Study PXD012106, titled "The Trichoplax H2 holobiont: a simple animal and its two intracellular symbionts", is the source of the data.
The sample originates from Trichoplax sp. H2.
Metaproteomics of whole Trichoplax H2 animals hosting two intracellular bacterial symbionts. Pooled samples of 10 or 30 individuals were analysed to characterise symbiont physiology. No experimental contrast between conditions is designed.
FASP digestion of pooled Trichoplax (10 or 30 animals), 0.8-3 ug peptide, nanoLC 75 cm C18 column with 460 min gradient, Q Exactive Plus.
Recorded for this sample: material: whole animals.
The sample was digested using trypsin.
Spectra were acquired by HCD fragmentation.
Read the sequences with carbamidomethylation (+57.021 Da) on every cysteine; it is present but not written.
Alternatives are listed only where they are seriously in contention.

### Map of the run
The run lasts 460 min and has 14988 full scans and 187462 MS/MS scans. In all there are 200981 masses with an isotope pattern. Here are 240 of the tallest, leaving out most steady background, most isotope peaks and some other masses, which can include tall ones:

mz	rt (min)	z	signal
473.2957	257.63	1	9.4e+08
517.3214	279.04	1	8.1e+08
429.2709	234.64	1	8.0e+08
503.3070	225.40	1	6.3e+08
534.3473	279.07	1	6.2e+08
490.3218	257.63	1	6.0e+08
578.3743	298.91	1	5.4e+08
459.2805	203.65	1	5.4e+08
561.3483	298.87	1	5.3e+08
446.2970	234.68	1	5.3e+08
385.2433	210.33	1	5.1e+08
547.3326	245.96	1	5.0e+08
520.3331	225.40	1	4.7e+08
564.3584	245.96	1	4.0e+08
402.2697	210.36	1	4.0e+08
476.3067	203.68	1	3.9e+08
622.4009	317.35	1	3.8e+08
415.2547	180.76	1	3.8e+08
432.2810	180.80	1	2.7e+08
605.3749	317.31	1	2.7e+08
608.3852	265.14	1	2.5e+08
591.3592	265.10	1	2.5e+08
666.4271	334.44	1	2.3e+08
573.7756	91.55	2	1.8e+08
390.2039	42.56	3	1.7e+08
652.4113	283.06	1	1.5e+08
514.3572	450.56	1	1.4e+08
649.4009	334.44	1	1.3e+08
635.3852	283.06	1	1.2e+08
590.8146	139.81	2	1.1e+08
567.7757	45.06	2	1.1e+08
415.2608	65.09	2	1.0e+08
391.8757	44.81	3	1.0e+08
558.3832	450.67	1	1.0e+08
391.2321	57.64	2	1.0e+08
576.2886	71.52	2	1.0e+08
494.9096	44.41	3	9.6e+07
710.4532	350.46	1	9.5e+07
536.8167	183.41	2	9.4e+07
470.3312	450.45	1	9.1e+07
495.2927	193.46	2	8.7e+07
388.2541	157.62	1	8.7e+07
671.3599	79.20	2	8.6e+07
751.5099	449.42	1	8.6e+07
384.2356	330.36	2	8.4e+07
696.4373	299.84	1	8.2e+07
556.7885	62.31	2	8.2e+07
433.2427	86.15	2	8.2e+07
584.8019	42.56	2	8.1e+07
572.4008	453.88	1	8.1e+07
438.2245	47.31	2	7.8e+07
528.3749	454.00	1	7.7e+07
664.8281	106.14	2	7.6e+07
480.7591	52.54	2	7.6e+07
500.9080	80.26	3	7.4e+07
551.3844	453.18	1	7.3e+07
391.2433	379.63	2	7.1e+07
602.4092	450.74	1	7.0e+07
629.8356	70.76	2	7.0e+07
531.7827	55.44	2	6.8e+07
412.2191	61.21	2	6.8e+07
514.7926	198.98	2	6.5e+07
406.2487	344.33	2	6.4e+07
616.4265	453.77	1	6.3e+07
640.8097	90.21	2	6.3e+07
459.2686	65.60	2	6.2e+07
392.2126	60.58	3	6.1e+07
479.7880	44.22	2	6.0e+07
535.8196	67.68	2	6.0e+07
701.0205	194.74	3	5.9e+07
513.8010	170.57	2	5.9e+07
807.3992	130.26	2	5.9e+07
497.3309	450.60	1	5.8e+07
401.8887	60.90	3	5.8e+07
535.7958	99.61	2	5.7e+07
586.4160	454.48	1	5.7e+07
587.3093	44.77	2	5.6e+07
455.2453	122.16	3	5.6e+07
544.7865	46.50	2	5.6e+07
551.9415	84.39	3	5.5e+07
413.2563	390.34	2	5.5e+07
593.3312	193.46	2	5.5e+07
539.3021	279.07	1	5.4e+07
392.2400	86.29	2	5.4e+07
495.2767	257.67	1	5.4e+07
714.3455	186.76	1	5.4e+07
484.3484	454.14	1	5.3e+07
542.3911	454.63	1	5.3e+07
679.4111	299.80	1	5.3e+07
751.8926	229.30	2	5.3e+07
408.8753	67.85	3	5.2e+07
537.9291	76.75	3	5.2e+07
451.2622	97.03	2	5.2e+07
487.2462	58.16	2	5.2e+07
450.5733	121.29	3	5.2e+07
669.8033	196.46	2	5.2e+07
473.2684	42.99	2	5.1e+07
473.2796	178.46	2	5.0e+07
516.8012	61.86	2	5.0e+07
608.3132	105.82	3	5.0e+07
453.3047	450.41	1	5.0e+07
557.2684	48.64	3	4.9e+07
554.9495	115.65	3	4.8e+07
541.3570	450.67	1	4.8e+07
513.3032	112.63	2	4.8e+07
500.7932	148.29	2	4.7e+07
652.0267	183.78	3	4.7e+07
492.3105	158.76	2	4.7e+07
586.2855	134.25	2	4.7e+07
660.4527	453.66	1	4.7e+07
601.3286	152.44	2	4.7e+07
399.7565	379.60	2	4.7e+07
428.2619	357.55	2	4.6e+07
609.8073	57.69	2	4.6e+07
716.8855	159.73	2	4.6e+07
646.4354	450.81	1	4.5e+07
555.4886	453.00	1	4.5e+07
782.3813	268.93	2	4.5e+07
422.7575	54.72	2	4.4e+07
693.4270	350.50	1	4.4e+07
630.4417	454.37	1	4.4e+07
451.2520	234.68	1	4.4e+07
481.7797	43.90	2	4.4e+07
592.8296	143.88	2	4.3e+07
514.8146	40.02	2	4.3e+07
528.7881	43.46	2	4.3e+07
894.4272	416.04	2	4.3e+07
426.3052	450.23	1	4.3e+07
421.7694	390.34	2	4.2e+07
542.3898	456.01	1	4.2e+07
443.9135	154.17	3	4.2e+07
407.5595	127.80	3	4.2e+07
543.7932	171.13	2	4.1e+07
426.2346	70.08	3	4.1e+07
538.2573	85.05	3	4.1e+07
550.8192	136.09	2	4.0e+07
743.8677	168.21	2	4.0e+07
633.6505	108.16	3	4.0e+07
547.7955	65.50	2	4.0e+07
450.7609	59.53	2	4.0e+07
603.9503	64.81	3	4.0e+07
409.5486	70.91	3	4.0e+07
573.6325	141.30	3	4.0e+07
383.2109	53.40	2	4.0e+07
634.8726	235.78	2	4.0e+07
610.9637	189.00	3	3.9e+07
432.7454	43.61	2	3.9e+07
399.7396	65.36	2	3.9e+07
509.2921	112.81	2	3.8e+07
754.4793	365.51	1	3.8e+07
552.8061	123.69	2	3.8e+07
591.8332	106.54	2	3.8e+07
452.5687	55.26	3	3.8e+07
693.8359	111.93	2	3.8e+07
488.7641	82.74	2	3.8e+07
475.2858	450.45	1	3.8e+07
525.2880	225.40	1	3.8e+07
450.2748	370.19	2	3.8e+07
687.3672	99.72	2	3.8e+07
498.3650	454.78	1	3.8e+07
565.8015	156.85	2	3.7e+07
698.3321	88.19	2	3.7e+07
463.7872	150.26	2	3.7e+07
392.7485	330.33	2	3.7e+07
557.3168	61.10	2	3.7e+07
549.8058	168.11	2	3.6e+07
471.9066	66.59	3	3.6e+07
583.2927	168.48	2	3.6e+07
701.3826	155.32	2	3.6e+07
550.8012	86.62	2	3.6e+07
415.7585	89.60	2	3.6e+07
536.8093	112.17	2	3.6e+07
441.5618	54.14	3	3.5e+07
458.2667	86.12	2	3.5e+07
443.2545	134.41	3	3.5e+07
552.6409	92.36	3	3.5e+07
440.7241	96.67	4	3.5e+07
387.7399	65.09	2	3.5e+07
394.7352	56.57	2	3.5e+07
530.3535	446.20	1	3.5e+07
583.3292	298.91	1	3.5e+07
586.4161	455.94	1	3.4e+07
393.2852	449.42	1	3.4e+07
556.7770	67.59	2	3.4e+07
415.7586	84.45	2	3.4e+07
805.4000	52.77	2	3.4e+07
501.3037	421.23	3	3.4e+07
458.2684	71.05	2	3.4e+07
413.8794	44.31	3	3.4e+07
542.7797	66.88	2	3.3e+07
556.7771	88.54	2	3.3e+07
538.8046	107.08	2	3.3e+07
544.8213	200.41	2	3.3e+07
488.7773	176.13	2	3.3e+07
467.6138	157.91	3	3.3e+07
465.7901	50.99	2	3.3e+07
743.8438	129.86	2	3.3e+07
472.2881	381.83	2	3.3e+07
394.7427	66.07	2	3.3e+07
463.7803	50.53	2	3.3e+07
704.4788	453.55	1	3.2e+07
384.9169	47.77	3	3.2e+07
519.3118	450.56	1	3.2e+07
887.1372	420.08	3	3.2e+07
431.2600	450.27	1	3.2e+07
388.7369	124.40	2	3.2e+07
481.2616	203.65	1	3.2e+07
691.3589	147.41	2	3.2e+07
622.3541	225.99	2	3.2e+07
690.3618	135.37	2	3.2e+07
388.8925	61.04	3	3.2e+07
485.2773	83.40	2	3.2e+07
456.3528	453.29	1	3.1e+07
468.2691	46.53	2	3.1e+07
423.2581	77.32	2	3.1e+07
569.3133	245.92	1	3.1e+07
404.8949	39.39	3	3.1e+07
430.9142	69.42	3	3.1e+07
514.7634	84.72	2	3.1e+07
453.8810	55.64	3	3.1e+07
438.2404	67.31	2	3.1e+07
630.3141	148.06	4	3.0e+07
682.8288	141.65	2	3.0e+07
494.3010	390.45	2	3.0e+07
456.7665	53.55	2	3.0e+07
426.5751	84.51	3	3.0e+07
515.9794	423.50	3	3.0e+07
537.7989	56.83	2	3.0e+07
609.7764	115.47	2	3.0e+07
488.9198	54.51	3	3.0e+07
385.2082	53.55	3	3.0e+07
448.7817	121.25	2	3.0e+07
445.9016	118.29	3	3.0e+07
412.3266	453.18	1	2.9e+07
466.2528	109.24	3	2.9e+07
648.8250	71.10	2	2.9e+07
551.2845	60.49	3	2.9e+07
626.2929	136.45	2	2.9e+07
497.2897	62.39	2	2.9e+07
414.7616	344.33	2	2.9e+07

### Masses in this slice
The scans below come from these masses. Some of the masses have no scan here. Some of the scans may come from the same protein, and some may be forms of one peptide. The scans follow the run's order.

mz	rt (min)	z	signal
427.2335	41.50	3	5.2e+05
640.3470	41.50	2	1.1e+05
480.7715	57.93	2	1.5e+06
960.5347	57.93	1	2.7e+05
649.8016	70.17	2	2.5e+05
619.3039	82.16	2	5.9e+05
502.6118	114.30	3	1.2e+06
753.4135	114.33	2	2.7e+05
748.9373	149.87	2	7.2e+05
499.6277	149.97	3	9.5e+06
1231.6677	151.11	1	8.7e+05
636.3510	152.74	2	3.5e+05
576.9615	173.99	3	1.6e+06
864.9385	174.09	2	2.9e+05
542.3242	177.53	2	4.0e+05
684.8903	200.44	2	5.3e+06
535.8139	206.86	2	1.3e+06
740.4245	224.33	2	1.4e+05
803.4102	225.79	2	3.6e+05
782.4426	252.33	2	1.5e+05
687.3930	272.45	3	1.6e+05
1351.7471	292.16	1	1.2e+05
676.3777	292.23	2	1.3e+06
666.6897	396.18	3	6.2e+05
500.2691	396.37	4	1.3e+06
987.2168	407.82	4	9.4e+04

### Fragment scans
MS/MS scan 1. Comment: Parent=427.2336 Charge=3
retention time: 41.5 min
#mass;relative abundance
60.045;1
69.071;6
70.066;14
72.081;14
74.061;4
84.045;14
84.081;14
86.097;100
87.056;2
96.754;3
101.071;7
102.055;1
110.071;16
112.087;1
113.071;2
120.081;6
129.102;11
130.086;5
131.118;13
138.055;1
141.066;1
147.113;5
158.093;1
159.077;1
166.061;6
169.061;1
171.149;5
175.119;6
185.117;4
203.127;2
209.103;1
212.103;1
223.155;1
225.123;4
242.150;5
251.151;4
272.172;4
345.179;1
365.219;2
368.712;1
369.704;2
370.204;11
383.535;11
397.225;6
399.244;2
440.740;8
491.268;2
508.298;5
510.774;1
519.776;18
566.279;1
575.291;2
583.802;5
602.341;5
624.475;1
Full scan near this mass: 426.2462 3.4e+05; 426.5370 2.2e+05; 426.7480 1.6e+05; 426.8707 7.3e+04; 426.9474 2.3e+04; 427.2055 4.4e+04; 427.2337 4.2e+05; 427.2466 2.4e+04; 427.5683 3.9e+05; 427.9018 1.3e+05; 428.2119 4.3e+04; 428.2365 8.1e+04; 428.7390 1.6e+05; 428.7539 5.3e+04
What each peak is:
- y1+ +R, 175.12
- y2+ +P, 272.17
- y6++, 368.71
- y7++ +G, 397.23
- y8++ +S, 440.74
- y9++ +T, 491.27
- y10++ +G, 519.78
- y11++ +Q, 583.80
- b2+ +IQ, 242.15
- y1-NH3+, 158.09
- y4-NH3+, 508.30
- y10-H2O++, 510.77
- y11-NH3++, 575.29
- b2-NH3+, 225.12
- int(GT-H2O), 141.07
- int(GT), 159.08
- int(PN), 212.10
- S immonium, 60.05
- P immonium, 70.07
- T immonium, 74.06
- Q-NH3 immonium, 84.05
- L/I immonium, 86.10
- N immonium, 87.06
- Q immonium, 101.07
- R-NH3 immonium, 112.09
Rank 1: IQGTSGPNPRPR (confidence 99%)
From: Host cell factor Kelch-repeats domain-containing protein (TRIADDRAFT_2707, B3RXZ9, Trichoplax adhaerens)

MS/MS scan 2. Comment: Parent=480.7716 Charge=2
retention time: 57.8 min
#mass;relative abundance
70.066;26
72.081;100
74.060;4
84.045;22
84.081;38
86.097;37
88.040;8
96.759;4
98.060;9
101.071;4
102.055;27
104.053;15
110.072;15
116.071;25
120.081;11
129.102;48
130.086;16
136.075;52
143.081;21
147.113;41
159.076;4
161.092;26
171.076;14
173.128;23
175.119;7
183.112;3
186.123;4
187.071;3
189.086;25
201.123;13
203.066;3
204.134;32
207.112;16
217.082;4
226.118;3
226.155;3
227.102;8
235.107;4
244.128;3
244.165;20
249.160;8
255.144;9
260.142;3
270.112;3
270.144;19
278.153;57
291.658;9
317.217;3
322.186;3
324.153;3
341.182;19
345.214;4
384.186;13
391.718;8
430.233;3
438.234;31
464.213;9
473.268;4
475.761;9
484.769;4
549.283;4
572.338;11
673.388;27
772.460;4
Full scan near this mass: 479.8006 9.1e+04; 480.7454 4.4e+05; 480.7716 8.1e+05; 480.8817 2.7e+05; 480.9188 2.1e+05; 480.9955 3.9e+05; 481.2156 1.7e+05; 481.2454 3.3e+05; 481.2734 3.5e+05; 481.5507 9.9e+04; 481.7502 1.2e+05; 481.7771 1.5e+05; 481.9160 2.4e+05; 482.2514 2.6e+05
What each peak is:
- y1+ +K, 147.11
- y2+ +P, 244.17
- y3+ +T, 345.21
- y4+ +Q, 473.27
- y5+ +V, 572.34
- y6+ +T, 673.39
- y7+ +V, 772.46
- b2+ +ST, 189.09
- y1-H2O+, 129.10
- y1-NH3+, 130.09
- y2-H2O+, 226.16
- b2-H2O+, 171.08
- b3-H2O+, 270.14
- a2+, 161.09
- P immonium, 70.07
- V immonium, 72.08
- T immonium, 74.06
- Q-NH3 immonium, 84.05
- K-NH3 immonium, 84.08
- Q immonium, 101.07
Rank 1: STVTVQTPK (confidence 99%)
From: Amine oxidase domain-containing protein (TRIADDRAFT_55813, B3RVX7, Trichoplax adhaerens)

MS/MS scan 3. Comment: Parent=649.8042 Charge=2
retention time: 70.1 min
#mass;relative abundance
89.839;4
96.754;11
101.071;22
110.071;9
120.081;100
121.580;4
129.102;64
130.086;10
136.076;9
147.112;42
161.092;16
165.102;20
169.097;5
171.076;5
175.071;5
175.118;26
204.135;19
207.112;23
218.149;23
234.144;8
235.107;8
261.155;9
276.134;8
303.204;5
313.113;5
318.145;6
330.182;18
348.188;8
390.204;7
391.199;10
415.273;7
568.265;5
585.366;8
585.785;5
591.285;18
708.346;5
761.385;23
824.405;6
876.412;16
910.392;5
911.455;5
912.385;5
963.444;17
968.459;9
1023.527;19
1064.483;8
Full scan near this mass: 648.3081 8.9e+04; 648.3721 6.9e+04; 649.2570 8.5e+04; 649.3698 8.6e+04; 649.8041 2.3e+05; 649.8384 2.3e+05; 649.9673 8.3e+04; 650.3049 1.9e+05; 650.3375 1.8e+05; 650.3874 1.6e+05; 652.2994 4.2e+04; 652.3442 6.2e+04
What each peak is:
- y1+ +R, 175.12
- y3+ +SQ, 390.20
- y5+ +SN, 591.29
- y7+ +GL, 761.39
- y8+ +D, 876.41
- y9+ +S, 963.44
- y10+ +T, 1064.48
- b2+ +FS, 235.11
- b3-H2O+, 318.15
- a2+, 207.11
- Q immonium, 101.07
- F immonium, 120.08
Rank 1: FSTSDGLSNSQR (confidence 99%)
From: Host cell factor Kelch-repeats domain-containing protein (TRIADDRAFT_2707, B3RXZ9, Trichoplax adhaerens)

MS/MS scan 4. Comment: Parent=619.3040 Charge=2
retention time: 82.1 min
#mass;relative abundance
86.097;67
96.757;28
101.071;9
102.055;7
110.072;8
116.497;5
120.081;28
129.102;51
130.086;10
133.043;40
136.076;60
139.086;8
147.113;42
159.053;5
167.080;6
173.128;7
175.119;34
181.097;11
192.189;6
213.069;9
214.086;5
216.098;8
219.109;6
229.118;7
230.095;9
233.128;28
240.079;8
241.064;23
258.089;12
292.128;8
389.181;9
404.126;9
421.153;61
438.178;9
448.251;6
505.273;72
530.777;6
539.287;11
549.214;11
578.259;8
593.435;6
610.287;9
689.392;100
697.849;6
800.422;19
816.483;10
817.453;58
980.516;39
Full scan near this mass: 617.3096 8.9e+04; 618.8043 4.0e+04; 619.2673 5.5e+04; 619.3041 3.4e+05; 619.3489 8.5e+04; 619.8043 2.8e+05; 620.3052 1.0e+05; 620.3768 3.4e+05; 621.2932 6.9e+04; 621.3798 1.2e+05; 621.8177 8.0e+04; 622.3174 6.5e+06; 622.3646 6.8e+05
What each peak is:
- y1+ +R, 175.12
- y4+ +TAT, 448.25
- y5+ +G, 505.27
- y7+ +AI, 689.39
- y8+ +Q, 817.45
- y9+ +Y, 980.52
- y10++ +P, 539.29
- b2+ +CP, 258.09
- b3+ +Y, 421.15
- b4+ +Q, 549.21
- y8-NH3+, 800.42
- y10-NH3++, 530.78
- b2-H2O+, 240.08
- a1+, 133.04
- a2+, 230.10
- int(YQ), 292.13
- int(PYQ), 389.18
- L/I immonium, 86.10
- Q immonium, 101.07
- Y immonium, 136.08
Rank 1: CPYQAIGTATR (confidence 99%)
From: EGF-like domain-containing protein (TRIADDRAFT_60818, B3S992, Trichoplax adhaerens)

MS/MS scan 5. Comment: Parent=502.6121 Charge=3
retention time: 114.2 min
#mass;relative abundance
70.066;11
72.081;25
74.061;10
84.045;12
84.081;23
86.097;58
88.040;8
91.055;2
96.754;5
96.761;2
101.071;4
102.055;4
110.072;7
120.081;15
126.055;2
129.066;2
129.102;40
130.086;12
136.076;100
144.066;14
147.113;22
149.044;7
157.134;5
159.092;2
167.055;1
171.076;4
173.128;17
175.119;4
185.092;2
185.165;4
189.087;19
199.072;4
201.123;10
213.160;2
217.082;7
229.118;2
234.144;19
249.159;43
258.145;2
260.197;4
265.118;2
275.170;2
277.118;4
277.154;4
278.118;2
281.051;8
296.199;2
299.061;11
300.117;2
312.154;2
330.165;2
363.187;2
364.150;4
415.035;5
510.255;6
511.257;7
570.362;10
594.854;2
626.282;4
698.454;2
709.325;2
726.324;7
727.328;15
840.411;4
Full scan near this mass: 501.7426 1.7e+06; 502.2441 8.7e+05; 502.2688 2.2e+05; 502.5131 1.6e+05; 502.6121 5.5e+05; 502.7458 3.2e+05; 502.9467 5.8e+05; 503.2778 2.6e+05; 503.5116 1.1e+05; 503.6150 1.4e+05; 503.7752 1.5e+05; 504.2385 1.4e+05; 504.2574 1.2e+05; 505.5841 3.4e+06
What each peak is:
- y1+ +K, 147.11
- y1++, 74.06
- y2+ +Q, 275.17
- y5+ +PVV, 570.36
- y6+ +K, 698.45
- y10++, 594.85
- b2+ +DT, 217.08
- y1-H2O+, 129.10
- y1-NH3+, 130.09
- y2-NH3+, 258.15
- b2-H2O+, 199.07
- b3-H2O+, 300.12
- a1+, 88.04
- a2+, 189.09
- int(PVV), 296.20
- int(TVE-H2O), 312.15
- int(TVE), 330.17
- P immonium, 70.07
- V immonium, 72.08
- E-H2O immonium, 84.05
- K-NH3 immonium, 84.08
- Q immonium, 101.07
- E immonium, 102.06
- Y immonium, 136.08
Rank 1: DTTVEYVKPVVQK (confidence 99%)
From: Amine oxidase domain-containing protein (TRIADDRAFT_55813, B3RVX7, Trichoplax adhaerens)

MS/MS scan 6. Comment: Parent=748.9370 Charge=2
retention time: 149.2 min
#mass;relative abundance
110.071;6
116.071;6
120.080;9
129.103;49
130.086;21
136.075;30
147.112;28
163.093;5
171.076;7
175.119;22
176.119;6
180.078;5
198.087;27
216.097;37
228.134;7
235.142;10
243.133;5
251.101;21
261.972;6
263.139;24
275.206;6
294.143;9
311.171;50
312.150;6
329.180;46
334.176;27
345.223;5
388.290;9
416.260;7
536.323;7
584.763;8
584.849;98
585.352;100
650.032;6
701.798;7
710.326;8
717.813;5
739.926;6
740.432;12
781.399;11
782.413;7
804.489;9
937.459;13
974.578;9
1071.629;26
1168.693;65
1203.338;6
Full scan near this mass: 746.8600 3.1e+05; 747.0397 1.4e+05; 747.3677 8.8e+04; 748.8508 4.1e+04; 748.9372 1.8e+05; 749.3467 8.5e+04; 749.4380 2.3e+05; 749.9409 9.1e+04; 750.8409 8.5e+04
What each peak is:
- y1+ +K, 147.11
- y2+ +K, 275.21
- y3+ +I, 388.29
- y7+, 804.49
- y9+ +GL, 974.58
- y10+ +P, 1071.63
- y10++, 536.32
- y11+ +P, 1168.69
- y11++, 584.85
- b2+ +QS, 216.10
- b3+ +L, 329.18
- y1-H2O+, 129.10
- y1-NH3+, 130.09
- b2-H2O+, 198.09
- b3-H2O+, 311.17
- b3-NH3+, 312.15
- precursor-H2O++, 739.93
- y11++ 13C, 585.35
Rank 1: QSLPPGLTVTDIKK (confidence 99%)
From: Large ribosomal subunit protein eL38 (TRIADDRAFT_63143, B3S9I1, Trichoplax adhaerens)

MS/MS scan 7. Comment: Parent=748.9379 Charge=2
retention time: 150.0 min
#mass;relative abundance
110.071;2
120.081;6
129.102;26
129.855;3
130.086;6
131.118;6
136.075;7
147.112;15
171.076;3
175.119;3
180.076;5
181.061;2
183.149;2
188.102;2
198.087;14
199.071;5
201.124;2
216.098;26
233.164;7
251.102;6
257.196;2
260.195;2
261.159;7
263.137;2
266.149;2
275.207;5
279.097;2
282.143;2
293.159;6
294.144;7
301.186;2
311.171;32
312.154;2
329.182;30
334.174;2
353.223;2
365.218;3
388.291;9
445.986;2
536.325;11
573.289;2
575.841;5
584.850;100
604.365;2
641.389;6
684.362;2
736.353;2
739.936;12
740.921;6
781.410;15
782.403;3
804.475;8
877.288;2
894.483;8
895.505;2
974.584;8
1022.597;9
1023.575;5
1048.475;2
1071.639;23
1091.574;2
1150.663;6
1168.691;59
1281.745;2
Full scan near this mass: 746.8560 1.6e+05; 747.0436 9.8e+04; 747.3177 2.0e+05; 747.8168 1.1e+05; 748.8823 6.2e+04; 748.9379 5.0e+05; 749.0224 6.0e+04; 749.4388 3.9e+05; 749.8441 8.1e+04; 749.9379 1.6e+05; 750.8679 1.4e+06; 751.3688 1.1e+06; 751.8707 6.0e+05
Same precursor as scan 6. The peaks in common include scan 6's y2+, y3+, y7+, y9+, y10+, y10++, y11+ and y11++.
What each peak is:
- y1+ +K, 147.11
- y2+ +K, 275.21
- y3+ +I, 388.29
- y5+ +TD, 604.37
- y7+ +TV, 804.48
- y9+ +GL, 974.58
- y10+ +P, 1071.64
- y10++, 536.33
- y11+ +P, 1168.69
- y11++, 584.85
- y12++ +L, 641.39
- b2+ +QS, 216.10
- b3+ +L, 329.18
- y1-H2O+, 129.10
- y1-NH3+, 130.09
- y2-H2O+, 257.20
- y11-H2O++, 575.84
- b2-H2O+, 198.09
- b2-NH3+, 199.07
- b3-H2O+, 311.17
- b3-NH3+, 312.15
- b11-H2O+, 1091.57
- a2+, 188.10
- a3+, 301.19
- precursor-H2O++, 739.94
- int(SL), 201.12
- int(LPPG), 365.22
Rank 1: QSLPPGLTVTDIKK (confidence 99%)
From: Large ribosomal subunit protein eL38 (TRIADDRAFT_63143, B3S9I1, Trichoplax adhaerens)

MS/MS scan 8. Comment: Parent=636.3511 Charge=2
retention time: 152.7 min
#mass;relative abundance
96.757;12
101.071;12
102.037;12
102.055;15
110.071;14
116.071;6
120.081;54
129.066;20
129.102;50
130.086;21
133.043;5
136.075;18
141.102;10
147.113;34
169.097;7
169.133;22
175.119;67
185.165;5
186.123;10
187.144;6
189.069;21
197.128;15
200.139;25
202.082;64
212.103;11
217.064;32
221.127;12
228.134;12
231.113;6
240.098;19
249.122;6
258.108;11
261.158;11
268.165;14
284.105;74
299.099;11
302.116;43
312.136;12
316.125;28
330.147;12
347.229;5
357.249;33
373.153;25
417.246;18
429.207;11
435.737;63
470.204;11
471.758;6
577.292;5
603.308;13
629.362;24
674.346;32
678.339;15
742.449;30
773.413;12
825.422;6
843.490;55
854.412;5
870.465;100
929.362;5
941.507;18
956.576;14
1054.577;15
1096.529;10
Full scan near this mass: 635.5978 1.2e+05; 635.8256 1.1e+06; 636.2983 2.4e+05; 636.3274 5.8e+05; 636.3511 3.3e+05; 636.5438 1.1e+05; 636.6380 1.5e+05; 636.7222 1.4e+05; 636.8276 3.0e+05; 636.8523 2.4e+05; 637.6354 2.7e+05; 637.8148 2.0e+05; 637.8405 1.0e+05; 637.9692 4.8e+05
What each peak is:
- y1+ +K, 147.11
- y3+ +PL, 357.25
- y6+ +SAN, 629.36
- y7+ +L, 742.45
- y8+ +T, 843.49
- y9+ +L, 956.58
- b2+ +SN, 202.08
- b3+ +N, 316.13
- b4+ +L, 429.21
- y1-H2O+, 129.10
- y1-NH3+, 130.09
- b3-NH3+, 299.10
Rank 1: SNNLTLSANPLK (confidence 99%)
From: Host cell factor Kelch-repeats domain-containing protein (TRIADDRAFT_2707, B3RXZ9, Trichoplax adhaerens)

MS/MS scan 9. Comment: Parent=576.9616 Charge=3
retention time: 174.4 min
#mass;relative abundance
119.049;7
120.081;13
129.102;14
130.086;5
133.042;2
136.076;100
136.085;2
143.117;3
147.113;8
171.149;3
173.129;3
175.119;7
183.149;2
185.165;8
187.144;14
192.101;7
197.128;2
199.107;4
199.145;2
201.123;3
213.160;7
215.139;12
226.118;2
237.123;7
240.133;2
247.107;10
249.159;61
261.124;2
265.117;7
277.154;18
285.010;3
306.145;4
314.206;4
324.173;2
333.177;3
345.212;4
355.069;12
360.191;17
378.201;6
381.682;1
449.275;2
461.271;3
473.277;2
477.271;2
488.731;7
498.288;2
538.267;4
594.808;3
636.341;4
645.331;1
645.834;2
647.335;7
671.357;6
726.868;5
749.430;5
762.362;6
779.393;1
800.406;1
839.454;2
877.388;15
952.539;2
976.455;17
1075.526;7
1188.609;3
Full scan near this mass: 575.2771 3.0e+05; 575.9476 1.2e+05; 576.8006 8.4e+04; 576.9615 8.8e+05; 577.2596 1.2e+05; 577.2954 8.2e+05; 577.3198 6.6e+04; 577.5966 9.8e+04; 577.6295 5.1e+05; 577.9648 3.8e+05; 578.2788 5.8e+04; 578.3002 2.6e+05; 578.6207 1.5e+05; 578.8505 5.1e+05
What each peak is:
- y1+ +K, 147.11
- y3+ +AD, 333.18
- y4+ +K, 461.27
- y6+ +GE, 647.34
- y6++, 324.17
- y7+ +D, 762.36
- y7++, 381.68
- y8+ +D, 877.39
- y9+ +V, 976.46
- y9++, 488.73
- y10+ +V, 1075.53
- y10++, 538.27
- y11+ +L, 1188.61
- y11++, 594.81
- y12++ +T, 645.33
- y13++ +Y, 726.87
- b2+ +YL, 277.15
- y1-H2O+, 129.10
- y1-NH3+, 130.09
- b5-H2O+, 636.34
- a2+, 249.16
- int(VV-CO), 171.15
- int(LV-CO), 185.17
- int(TL-CO), 187.14
- int(TL-H2O), 197.13
- int(VV), 199.15
- int(LV), 213.16
- int(TL), 215.14
- int(YT-CO), 237.12
- int(YT-H2O), 247.11
- int(YT), 265.12
- int(TLV), 314.21
- int(LYT-H2O), 360.19
- int(LYT), 378.20
- int(YTLV), 477.27
- Y immonium, 136.08
- y12++ 13C, 645.83
Rank 1: YLYTLVVDDGEKADK (confidence 99%)
From: Large ribosomal subunit protein eL38 (TRIADDRAFT_63143, B3S9I1, Trichoplax adhaerens)

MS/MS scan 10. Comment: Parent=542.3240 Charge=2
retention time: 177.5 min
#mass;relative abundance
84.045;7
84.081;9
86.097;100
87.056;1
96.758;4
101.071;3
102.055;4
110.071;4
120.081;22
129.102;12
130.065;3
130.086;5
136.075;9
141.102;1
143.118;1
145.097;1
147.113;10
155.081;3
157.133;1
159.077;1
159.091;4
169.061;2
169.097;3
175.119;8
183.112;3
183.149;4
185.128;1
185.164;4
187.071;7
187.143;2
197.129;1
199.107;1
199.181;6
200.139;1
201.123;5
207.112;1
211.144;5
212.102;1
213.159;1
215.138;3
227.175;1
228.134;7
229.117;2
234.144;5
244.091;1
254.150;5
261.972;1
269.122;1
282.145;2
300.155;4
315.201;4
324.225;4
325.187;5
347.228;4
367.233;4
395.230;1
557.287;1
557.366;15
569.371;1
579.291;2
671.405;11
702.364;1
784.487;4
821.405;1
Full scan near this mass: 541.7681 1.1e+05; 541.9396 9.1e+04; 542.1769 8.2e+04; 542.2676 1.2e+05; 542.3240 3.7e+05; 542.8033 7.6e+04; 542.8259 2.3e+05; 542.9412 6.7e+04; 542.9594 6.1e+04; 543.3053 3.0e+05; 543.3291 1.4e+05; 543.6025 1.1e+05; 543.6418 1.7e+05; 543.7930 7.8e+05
What each peak is:
- y1+ +K, 147.11
- y2+ +S, 234.14
- y3+ +I, 347.23
- y5+ +PI, 557.37
- y6+ +N, 671.41
- y7+ +I, 784.49
- b2+ +EG, 187.07
- b3+ +I, 300.16
- y1-H2O+, 129.10
- y1-NH3+, 130.09
- b2-H2O+, 169.06
- b3-H2O+, 282.15
- b4-H2O+, 395.23
- a1+, 102.06
- a2+, 159.08
- int(IS-H2O), 183.11
- int(PI-CO), 183.15
- int(II-CO), 199.18
- int(IN-CO), 200.14
- int(IS), 201.12
- int(PI), 211.14
- int(NP), 212.10
- int(II), 227.18
- int(IN), 228.13
- int(PII), 324.23
- int(INP), 325.19
- E-H2O immonium, 84.05
- K-NH3 immonium, 84.08
- L/I immonium, 86.10
- N immonium, 87.06
Rank 1: EGIINPIISK (confidence 99%)
From: Enoyl reductase (ER) domain-containing protein (TRIADDRAFT_29716, B3S5X9, Trichoplax adhaerens)

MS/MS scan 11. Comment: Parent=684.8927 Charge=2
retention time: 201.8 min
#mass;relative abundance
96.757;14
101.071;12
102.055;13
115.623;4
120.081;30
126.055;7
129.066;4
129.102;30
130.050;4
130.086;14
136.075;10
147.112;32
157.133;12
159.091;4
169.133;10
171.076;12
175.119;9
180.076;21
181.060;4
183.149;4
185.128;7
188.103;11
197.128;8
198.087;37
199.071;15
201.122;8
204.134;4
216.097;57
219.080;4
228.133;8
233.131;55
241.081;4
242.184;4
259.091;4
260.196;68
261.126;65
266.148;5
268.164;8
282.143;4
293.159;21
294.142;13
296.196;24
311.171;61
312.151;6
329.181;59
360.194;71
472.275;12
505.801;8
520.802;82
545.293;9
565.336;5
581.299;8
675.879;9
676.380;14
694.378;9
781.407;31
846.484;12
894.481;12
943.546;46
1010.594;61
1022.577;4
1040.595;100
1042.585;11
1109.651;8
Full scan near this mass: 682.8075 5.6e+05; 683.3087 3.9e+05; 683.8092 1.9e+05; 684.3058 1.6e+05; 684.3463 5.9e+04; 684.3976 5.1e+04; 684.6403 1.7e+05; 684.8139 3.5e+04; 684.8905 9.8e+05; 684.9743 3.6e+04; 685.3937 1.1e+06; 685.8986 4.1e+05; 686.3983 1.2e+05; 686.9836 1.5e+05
Against scan 6, this peptide measures about 128.09 Da lighter. The peaks in common include that scan's b2+, b3+ and y1+. Moved by the same mass, divided by the ion's charge: that scan's y3+ to 260.20 (y2+ here), y9+ to 846.48 (y8+ here), y10+ to 943.55 (y9+ here), y10++ to 472.28 (y9++ here), y11+ to 1040.60 (y10+ here).
What each peak is:
- y1+ +K, 147.11
- y2+ +I, 260.20
- y6+, 676.38
- y8+ +GL, 846.48
- y9+ +P, 943.55
- y9++, 472.28
- y10+ +P, 1040.60
- y10++, 520.80
- b2+ +QS, 216.10
- b3+ +L, 329.18
- y1-H2O+, 129.10
- y1-NH3+, 130.09
- y2-H2O+, 242.18
- y10-H2O+, 1022.58
- b2-H2O+, 198.09
- b2-NH3+, 199.07
- b3-H2O+, 311.17
- b3-NH3+, 312.15
- a1+, 101.07
- a2+, 188.10
- precursor-H2O++, 675.88
- int(SL), 201.12
- int(PGL), 268.16
- int(PPGLTV), 565.34
Rank 1: QSLPPGLTVTDIK (confidence 99%)
From: Large ribosomal subunit protein eL38 (TRIADDRAFT_63143, B3S9I1, Trichoplax adhaerens)

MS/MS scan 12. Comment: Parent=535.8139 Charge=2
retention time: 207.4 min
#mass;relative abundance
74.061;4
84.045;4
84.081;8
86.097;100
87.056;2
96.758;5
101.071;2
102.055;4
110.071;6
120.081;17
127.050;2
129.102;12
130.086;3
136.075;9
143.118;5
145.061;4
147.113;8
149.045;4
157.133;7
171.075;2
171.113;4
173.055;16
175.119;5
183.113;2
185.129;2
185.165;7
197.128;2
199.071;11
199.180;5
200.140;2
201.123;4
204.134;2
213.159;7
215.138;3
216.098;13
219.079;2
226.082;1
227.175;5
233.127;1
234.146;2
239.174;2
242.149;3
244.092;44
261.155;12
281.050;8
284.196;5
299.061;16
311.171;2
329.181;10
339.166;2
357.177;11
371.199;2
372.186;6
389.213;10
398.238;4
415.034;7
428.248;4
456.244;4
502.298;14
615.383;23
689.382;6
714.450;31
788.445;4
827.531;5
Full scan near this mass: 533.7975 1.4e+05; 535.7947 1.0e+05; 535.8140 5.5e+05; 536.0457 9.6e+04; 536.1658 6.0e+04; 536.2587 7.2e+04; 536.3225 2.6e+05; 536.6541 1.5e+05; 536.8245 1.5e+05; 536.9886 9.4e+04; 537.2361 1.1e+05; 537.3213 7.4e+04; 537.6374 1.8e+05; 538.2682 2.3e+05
What each peak is: -
Rank 1: unidentified

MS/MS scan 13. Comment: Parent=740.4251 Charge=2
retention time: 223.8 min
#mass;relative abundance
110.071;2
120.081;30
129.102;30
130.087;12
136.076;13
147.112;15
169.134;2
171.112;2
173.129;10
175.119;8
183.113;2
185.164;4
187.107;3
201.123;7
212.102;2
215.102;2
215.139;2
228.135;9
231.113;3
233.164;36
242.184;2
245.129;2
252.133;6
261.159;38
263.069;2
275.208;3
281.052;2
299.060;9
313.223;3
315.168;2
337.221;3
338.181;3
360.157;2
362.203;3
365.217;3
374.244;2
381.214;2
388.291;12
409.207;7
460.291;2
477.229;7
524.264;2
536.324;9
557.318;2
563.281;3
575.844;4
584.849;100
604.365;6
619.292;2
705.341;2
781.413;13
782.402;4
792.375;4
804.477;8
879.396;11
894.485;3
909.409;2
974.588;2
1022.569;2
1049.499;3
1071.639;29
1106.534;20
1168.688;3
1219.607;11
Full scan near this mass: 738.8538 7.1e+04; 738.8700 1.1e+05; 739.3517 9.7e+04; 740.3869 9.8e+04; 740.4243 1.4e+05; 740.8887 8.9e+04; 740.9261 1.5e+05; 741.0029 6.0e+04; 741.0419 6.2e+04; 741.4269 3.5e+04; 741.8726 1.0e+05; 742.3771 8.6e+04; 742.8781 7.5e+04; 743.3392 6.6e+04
Compared with scan 6, this peptide measures about 17.02 Da lighter. Shared peaks include that scan's y2+, y3+, y7+, y9+, y10+, y10++, y11+ and y11++.
What each peak is:
- y1+ +K, 147.11
- y2+ +K, 275.21
- y3+ +I, 388.29
- y5+ +TD, 604.37
- y7+ +TV, 804.48
- y9+ +GL, 974.59
- y10+ +P, 1071.64
- y10++, 536.32
- y11+ +P, 1168.69
- y11++, 584.85
- b4+, 409.21
- b6+ +PG, 563.28
- y1-H2O+, 129.10
- y1-NH3+, 130.09
- y11-H2O++, 575.84
- a4+, 381.21
- int(PPG), 252.13
- int(LPPG), 365.22
Rank 1: (-17.03)-QSLPPGLTVTDIKK (confidence 99%)
From: Large ribosomal subunit protein eL38 (TRIADDRAFT_63143, B3S9I1, Trichoplax adhaerens)

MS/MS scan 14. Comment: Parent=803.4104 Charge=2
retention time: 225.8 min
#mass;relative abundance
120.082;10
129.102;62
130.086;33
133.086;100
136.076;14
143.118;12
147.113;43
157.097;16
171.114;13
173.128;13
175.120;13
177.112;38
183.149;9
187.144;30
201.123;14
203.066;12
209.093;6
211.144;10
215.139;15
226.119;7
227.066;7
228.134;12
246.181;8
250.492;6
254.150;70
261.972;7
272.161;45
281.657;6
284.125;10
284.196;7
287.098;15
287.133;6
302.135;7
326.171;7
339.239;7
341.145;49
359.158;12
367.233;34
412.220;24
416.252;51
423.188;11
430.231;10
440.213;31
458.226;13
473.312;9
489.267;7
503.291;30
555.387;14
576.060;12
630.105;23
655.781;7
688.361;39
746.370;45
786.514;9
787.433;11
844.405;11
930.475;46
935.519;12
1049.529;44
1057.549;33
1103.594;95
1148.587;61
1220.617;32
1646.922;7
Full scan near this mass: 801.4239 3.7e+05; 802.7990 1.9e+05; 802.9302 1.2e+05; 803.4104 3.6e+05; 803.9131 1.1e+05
What each peak is:
- y1+ +K, 147.11
- y4+ +PTA, 416.25
- y7+ +NAS, 688.36
- y8+ +V, 787.43
- y10+ +DF, 1049.53
- y11+ +V, 1148.59
- b2+ +GV, 157.10
- b4+ +DS, 359.16
- b5+ +V, 458.23
- y1-NH3+, 130.09
- y2-NH3+, 201.12
- b4-H2O+, 341.15
- b5-H2O+, 440.21
- a2+, 129.10
- a5+, 430.23
- int(VDS-H2O), 284.13
- int(VDS), 302.14
- F immonium, 120.08
Rank 1: GVDSVVDFVNASPTAK (confidence 99%)
From: Enoyl reductase (ER) domain-containing protein (TRIADDRAFT_29716, B3S5X9, Trichoplax adhaerens)

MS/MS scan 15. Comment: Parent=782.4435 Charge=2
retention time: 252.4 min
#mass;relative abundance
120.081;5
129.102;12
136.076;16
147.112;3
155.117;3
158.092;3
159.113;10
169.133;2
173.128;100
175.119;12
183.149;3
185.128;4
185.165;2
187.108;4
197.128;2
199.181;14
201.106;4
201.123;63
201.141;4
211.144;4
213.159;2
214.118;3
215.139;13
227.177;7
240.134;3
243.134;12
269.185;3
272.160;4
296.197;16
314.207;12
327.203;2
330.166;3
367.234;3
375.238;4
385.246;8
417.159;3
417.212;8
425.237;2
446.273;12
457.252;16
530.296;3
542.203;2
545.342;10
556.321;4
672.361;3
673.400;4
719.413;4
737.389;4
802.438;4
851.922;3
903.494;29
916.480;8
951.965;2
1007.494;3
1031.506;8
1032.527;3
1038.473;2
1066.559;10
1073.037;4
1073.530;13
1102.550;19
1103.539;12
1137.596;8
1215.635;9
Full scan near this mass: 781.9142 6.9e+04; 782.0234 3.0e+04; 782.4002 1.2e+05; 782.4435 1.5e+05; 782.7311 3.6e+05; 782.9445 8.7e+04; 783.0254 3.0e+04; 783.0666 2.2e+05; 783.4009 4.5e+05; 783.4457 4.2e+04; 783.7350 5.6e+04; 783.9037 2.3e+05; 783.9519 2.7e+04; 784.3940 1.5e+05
What each peak is:
- y1+ +K, 147.11
- y6+, 719.41
- y8+ +PS, 903.49
- y9+ +Y, 1066.56
- y10+ +A, 1137.60
- b2+ +LL, 227.18
- b3+ +S, 314.21
- y1-H2O+, 129.10
- y2-NH3+, 201.12
- b3-H2O+, 296.20
- b11-H2O+, 1215.64
- a2+, 199.18
- int(SIA), 272.16
- int(LSIA), 385.25
- Y immonium, 136.08
Rank 1: LLSIAYPSPYQIAK (confidence 85%); else none of these (confidence 15%)
From: EGF-like domain-containing protein (TRIADDRAFT_60818, B3S992, Trichoplax adhaerens)

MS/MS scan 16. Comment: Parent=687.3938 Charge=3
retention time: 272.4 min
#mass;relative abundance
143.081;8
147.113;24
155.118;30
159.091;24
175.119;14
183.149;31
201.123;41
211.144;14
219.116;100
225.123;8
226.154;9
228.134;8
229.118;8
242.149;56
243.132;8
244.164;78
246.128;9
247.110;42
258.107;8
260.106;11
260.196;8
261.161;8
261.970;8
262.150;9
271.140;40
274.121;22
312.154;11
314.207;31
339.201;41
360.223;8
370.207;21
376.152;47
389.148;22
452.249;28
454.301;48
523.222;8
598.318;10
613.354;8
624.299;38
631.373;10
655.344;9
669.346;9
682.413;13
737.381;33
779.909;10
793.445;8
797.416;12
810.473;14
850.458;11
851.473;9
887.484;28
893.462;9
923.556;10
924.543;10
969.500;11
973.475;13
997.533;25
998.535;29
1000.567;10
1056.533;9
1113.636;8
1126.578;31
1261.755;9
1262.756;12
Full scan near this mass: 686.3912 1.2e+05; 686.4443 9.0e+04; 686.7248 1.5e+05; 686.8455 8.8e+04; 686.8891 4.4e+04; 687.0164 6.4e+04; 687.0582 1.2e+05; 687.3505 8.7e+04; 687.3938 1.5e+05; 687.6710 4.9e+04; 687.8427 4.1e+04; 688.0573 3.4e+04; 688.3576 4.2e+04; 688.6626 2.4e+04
What each peak is:
- y1+ +K, 147.11
- y2+ +P, 244.16
- y4+ +PL, 454.30
- y6+ +EV, 682.41
- y7+ +Q, 810.47
- y8+ +L, 923.56
- y11+ +PLQ, 1261.76
- y11++, 631.37
- b2+ +AA, 143.08
- b3+ +Q, 271.14
- b4+ +V, 370.21
- b6+ +VE, 598.32
- b9+ +AGA, 797.42
- y2-H2O+, 226.15
- y7-NH3+, 793.45
- b5-NH3+, 452.25
- int(EAG), 258.11
- int(PLQ), 339.20
- y11+ 13C, 1262.76
Rank 1: AAQVVEAGAPLQLQEVPLPK as its M+2 isotope (confidence 99%)
From: Enoyl reductase (ER) domain-containing protein (TRIADDRAFT_29716, B3S5X9, Trichoplax adhaerens)

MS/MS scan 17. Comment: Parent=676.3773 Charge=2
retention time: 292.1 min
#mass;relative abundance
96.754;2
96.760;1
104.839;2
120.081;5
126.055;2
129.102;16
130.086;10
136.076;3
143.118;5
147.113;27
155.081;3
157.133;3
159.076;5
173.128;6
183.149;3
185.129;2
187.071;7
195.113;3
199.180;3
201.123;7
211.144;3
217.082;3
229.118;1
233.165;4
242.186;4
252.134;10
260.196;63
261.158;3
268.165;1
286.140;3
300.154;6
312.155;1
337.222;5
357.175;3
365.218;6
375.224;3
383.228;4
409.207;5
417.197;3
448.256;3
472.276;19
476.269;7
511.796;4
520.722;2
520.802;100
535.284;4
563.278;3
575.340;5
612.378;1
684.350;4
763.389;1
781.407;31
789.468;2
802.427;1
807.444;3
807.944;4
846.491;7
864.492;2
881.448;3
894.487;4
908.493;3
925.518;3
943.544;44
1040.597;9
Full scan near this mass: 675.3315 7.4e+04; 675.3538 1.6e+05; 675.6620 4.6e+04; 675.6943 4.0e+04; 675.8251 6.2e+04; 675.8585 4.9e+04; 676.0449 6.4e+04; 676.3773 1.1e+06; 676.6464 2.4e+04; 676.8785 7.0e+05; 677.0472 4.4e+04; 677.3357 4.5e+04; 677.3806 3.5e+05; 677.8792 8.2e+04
Against scan 11, this peptide measures about 17.03 Da lighter. Recurring here: scan 11's y1+, y2+, y8+, y9+, y9++, y10+ and y10++. Moved by the same mass: scan 11's b3+ to 312.16.
What each peak is:
- y1+ +K, 147.11
- y2+ +I, 260.20
- y3+ +D, 375.22
- y4+ +T, 476.27
- y5+ +V, 575.34
- y7+ +LT, 789.47
- y8+ +G, 846.49
- y9+ +P, 943.54
- y9++, 472.28
- y10+ +P, 1040.60
- y10++, 520.80
- b3+ +(-17.03)-QSL, 312.16
- b4+ +P, 409.21
- b6+ +PG, 563.28
- y1-H2O+, 129.10
- y1-NH3+, 130.09
- y2-H2O+, 242.19
- y10-H2O++, 511.80
- a6+, 535.28
- int(PG), 155.08
- int(SL-CO), 173.13
- int(LP-CO), 183.15
- int(PP), 195.11
- int(SL), 201.12
- int(LP), 211.14
- int(TD), 217.08
- int(DI), 229.12
- int(PPG), 252.13
- int(PGL), 268.17
- int(LPPG), 365.22
- int(TVTD), 417.20
Rank 1: (-17.03)-QSLPPGLTVTDIK (confidence 99%)
From: Large ribosomal subunit protein eL38 (TRIADDRAFT_63143, B3S9I1, Trichoplax adhaerens)

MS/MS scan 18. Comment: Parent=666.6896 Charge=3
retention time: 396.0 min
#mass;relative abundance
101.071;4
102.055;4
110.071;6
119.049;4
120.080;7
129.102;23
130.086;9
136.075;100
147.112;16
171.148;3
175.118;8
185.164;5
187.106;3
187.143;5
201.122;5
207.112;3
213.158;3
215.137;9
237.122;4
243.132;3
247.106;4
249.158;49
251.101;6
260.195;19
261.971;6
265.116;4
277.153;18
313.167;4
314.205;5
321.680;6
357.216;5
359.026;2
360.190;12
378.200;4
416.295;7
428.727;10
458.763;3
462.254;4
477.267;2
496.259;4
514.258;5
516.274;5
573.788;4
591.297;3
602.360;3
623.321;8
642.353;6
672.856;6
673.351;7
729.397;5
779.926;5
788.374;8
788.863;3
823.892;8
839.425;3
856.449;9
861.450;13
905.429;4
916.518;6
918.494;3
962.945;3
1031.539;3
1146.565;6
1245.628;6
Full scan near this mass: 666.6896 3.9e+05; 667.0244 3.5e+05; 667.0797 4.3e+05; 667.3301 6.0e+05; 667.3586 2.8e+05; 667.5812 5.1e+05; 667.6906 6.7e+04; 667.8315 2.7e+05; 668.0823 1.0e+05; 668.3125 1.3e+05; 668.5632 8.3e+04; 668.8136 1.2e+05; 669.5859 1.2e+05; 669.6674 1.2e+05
Compared with scan 9, this peptide measures about 269.18 Da heavier. Shared peaks include scan 9's b2+. Moved by the same mass, divided by the ion's charge: that scan's y1+ to 416.30 (y3+ here), y3+ to 602.36 (y5+ here), y6+ to 916.52 (y8+ here), y6++ to 458.76 (y8++ here), y7+ to 1031.54 (y9+ here).
What each peak is:
- y1+ +R, 175.12
- y3+ +KL, 416.30
- y5+ +AD, 602.36
- y8+ +GEK, 916.52
- y8++, 458.76
- y9+ +D, 1031.54
- y9++, 516.27
- y10+ +D, 1146.57
- y10++, 573.79
- y11+ +V, 1245.63
- y11++, 623.32
- y12++ +V, 672.86
- y13++ +L, 729.40
- y14++ +T, 779.93
- y15++ +Y, 861.45
- b2+ +YL, 277.15
- y6-NH3++, 357.22
- a2+, 249.16
- int(LV-CO), 185.16
- int(TL-CO), 187.14
- int(LV), 213.16
- int(TL), 215.14
- int(YT-CO), 237.12
- int(YT-H2O), 247.11
- int(YT), 265.12
- int(TLV), 314.21
- int(LYT-H2O), 360.19
- int(LYT), 378.20
- int(YTLV), 477.27
- E immonium, 102.06
- Y immonium, 136.08
- y12++ 13C, 673.35
Rank 1: YLYTLVVDDGEKADKLR (confidence 99%)
From: Large ribosomal subunit protein eL38 (TRIADDRAFT_63143, B3S9I1, Trichoplax adhaerens)

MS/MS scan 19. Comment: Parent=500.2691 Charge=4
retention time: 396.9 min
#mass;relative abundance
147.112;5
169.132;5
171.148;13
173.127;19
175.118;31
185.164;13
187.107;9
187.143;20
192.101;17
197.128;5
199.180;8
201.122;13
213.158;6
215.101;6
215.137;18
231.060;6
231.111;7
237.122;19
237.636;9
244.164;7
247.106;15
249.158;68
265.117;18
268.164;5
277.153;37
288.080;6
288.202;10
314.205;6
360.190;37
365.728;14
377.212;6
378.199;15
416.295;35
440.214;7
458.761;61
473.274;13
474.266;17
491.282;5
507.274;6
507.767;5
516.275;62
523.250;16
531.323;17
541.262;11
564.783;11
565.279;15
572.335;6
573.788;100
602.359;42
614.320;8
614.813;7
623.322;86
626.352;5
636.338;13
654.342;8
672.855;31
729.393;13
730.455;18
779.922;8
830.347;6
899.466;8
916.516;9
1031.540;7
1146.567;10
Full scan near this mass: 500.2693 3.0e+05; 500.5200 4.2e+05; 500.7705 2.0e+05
The same neutral mass as scan 18, at another charge. The peaks in common include scan 18's y9+, y9++, y10+, y10++, y11++, y12++, y13++ and y14++.
What each peak is:
- y1+ +R, 175.12
- y2+ +L, 288.20
- y3+ +K, 416.30
- y4+ +D, 531.32
- y5+ +A, 602.36
- y6+ +K, 730.46
- y6++, 365.73
- y8+ +GE, 916.52
- y8++, 458.76
- y9+ +D, 1031.54
- y9++, 516.28
- y10+ +D, 1146.57
- y10++, 573.79
- y11++ +V, 623.32
- y12++ +V, 672.86
- y13++ +L, 729.39
- y14++ +T, 779.92
- b2+ +YL, 277.15
- b3+ +Y, 440.21
- b4+ +T, 541.26
- b5+ +L, 654.34
- y9-H2O++, 507.27
- y10-H2O++, 564.78
- y10-NH3++, 565.28
- y11-H2O++, 614.32
- y11-NH3++, 614.81
- b4-H2O+, 523.25
- b5-H2O+, 636.34
- a2+, 249.16
- a5+, 626.35
- int(LV-CO), 185.16
- int(VD-CO), 187.11
- int(TL-CO), 187.14
- int(TL-H2O), 197.13
- int(LV), 213.16
- int(VD), 215.10
- int(TL), 215.14
- int(DD), 231.06
- int(YT-CO), 237.12
- int(YT-H2O), 247.11
- int(YT), 265.12
- int(DDG), 288.08
- int(TLV), 314.21
- int(LYT-H2O), 360.19
- int(LYT), 378.20
- int(LYTL), 491.28
Rank 1: YLYTLVVDDGEKADKLR (confidence 99%)
From: Large ribosomal subunit protein eL38 (TRIADDRAFT_63143, B3S9I1, Trichoplax adhaerens)

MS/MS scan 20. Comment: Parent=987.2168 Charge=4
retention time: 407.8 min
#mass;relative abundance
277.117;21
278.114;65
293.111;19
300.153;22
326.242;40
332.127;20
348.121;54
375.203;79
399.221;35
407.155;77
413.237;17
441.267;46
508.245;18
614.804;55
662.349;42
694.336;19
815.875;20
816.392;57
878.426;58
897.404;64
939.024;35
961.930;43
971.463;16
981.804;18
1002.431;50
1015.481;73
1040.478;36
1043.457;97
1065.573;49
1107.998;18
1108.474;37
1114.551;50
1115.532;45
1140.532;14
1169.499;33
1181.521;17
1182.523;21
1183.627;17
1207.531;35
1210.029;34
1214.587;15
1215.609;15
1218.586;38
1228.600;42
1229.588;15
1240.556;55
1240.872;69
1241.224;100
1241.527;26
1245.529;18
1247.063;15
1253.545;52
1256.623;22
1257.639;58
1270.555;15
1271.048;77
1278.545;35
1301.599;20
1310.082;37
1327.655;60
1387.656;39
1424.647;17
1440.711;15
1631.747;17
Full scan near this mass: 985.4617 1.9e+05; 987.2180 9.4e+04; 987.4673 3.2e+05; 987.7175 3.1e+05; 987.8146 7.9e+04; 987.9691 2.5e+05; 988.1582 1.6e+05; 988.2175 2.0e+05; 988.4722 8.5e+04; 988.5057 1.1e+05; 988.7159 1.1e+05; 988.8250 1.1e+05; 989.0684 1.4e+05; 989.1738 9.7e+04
What each peak is:
- y3+ +MPK, 375.20
- y6+ +SSL, 662.35
- y8+ +TD, 878.43
- y9+ +H, 1015.48
- y9++, 508.25
- y10+ +V, 1114.55
- y12+ +CI, 1387.66
- y12++, 694.34
- y14++ +NE, 815.88
- y15++ +Y, 897.40
- y16++ +E, 961.93
- y17++ +Y, 1043.46
- y19++ +FE, 1181.52
- y20++ +G, 1210.03
- y21++ +S, 1253.55
- y22++ +L, 1310.08
- y31+++, 1207.53
- y32+++ +V, 1240.56
- b3+ +ILV, 326.24
- b4+ +D, 441.27
- b9+, 971.46
- b11+ +KE, 1228.60
- b11++, 614.80
- b12+ +V, 1327.66
- int(FE), 277.12
- int(YN), 278.11
- int(EY), 293.11
- int(LVDA), 399.22
- int(EYN), 407.16
Rank 1: ILVDATDDQKEVLSGFEYEYNECIVHTDSSLMPK (confidence 99%)
From: Amine oxidase domain-containing protein (TRIADDRAFT_55813, B3RVX7, Trichoplax adhaerens)

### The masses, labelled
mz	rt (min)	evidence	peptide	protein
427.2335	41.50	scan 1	IQGTSGPNPRPR	Host cell factor Kelch-repeats domain-containing protein (B3RXZ9)
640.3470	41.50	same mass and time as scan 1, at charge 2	IQGTSGPNPRPR	Host cell factor Kelch-repeats domain-containing protein (B3RXZ9)
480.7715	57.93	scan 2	STVTVQTPK	Amine oxidase domain-containing protein (B3RVX7)
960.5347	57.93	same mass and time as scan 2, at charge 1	STVTVQTPK	Amine oxidase domain-containing protein (B3RVX7)
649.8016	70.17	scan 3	FSTSDGLSNSQR	Host cell factor Kelch-repeats domain-containing protein (B3RXZ9)
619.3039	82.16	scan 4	CPYQAIGTATR	EGF-like domain-containing protein (B3S992)
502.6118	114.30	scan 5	DTTVEYVKPVVQK	Amine oxidase domain-containing protein (B3RVX7)
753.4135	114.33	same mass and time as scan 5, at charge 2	DTTVEYVKPVVQK	Amine oxidase domain-containing protein (B3RVX7)
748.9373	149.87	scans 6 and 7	QSLPPGLTVTDIKK	Large ribosomal subunit protein eL38 (B3S9I1)
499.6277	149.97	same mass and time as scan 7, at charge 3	QSLPPGLTVTDIKK	Large ribosomal subunit protein eL38 (B3S9I1)
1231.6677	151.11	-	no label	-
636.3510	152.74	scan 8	SNNLTLSANPLK	Host cell factor Kelch-repeats domain-containing protein (B3RXZ9)
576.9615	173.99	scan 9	YLYTLVVDDGEKADK	Large ribosomal subunit protein eL38 (B3S9I1)
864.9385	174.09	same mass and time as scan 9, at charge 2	YLYTLVVDDGEKADK	Large ribosomal subunit protein eL38 (B3S9I1)
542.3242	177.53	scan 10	EGIINPIISK	Enoyl reductase (ER) domain-containing protein (B3S5X9)
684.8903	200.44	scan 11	QSLPPGLTVTDIK	Large ribosomal subunit protein eL38 (B3S9I1)
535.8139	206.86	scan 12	no label	-
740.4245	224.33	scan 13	(-17.03)-QSLPPGLTVTDIKK	Large ribosomal subunit protein eL38 (B3S9I1)
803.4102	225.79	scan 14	GVDSVVDFVNASPTAK	Enoyl reductase (ER) domain-containing protein (B3S5X9)
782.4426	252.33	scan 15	LLSIAYPSPYQIAK	EGF-like domain-containing protein (B3S992)
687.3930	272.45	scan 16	AAQVVEAGAPLQLQEVPLPK as its M+2 isotope	Enoyl reductase (ER) domain-containing protein (B3S5X9)
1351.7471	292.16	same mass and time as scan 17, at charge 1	(-17.03)-QSLPPGLTVTDIK	Large ribosomal subunit protein eL38 (B3S9I1)
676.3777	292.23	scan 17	(-17.03)-QSLPPGLTVTDIK	Large ribosomal subunit protein eL38 (B3S9I1)
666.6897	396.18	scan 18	YLYTLVVDDGEKADKLR	Large ribosomal subunit protein eL38 (B3S9I1)
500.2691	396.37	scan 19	YLYTLVVDDGEKADKLR	Large ribosomal subunit protein eL38 (B3S9I1)
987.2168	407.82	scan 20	ILVDATDDQKEVLSGFEYEYNECIVHTDSSLMPK	Amine oxidase domain-containing protein (B3RVX7)

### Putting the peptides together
- Scans 1, 3 and 8: 3 peptides of Host cell factor Kelch-repeats domain-containing protein (TRIADDRAFT_2707, B3RXZ9, Trichoplax adhaerens). These scans cover residues 15-26 and 401-424 of its 425 residues.
- Scans 2, 5 and 20: 3 peptides of Amine oxidase domain-containing protein (TRIADDRAFT_55813, B3RVX7, Trichoplax adhaerens). These scans cover residues 243-255, 289-322 and 408-416 of its 508 residues.
- Scans 4 and 15: 2 peptides of EGF-like domain-containing protein (TRIADDRAFT_60818, B3S992, Trichoplax adhaerens). These scans cover residues 146-159 and 208-218 of its 704 residues.
- Scans 6, 7, 9, 11, 13, 17, 18 and 19: 4 peptides of Large ribosomal subunit protein eL38 (TRIADDRAFT_63143, B3S9I1, Trichoplax adhaerens). These scans cover residues 41-71 of its 73 residues.
- Scans 10, 14 and 16: 3 peptides of Enoyl reductase (ER) domain-containing protein (TRIADDRAFT_29716, B3S5X9, Trichoplax adhaerens). These scans cover residues 3-22, 231-246 and 302-311 of its 338 residues.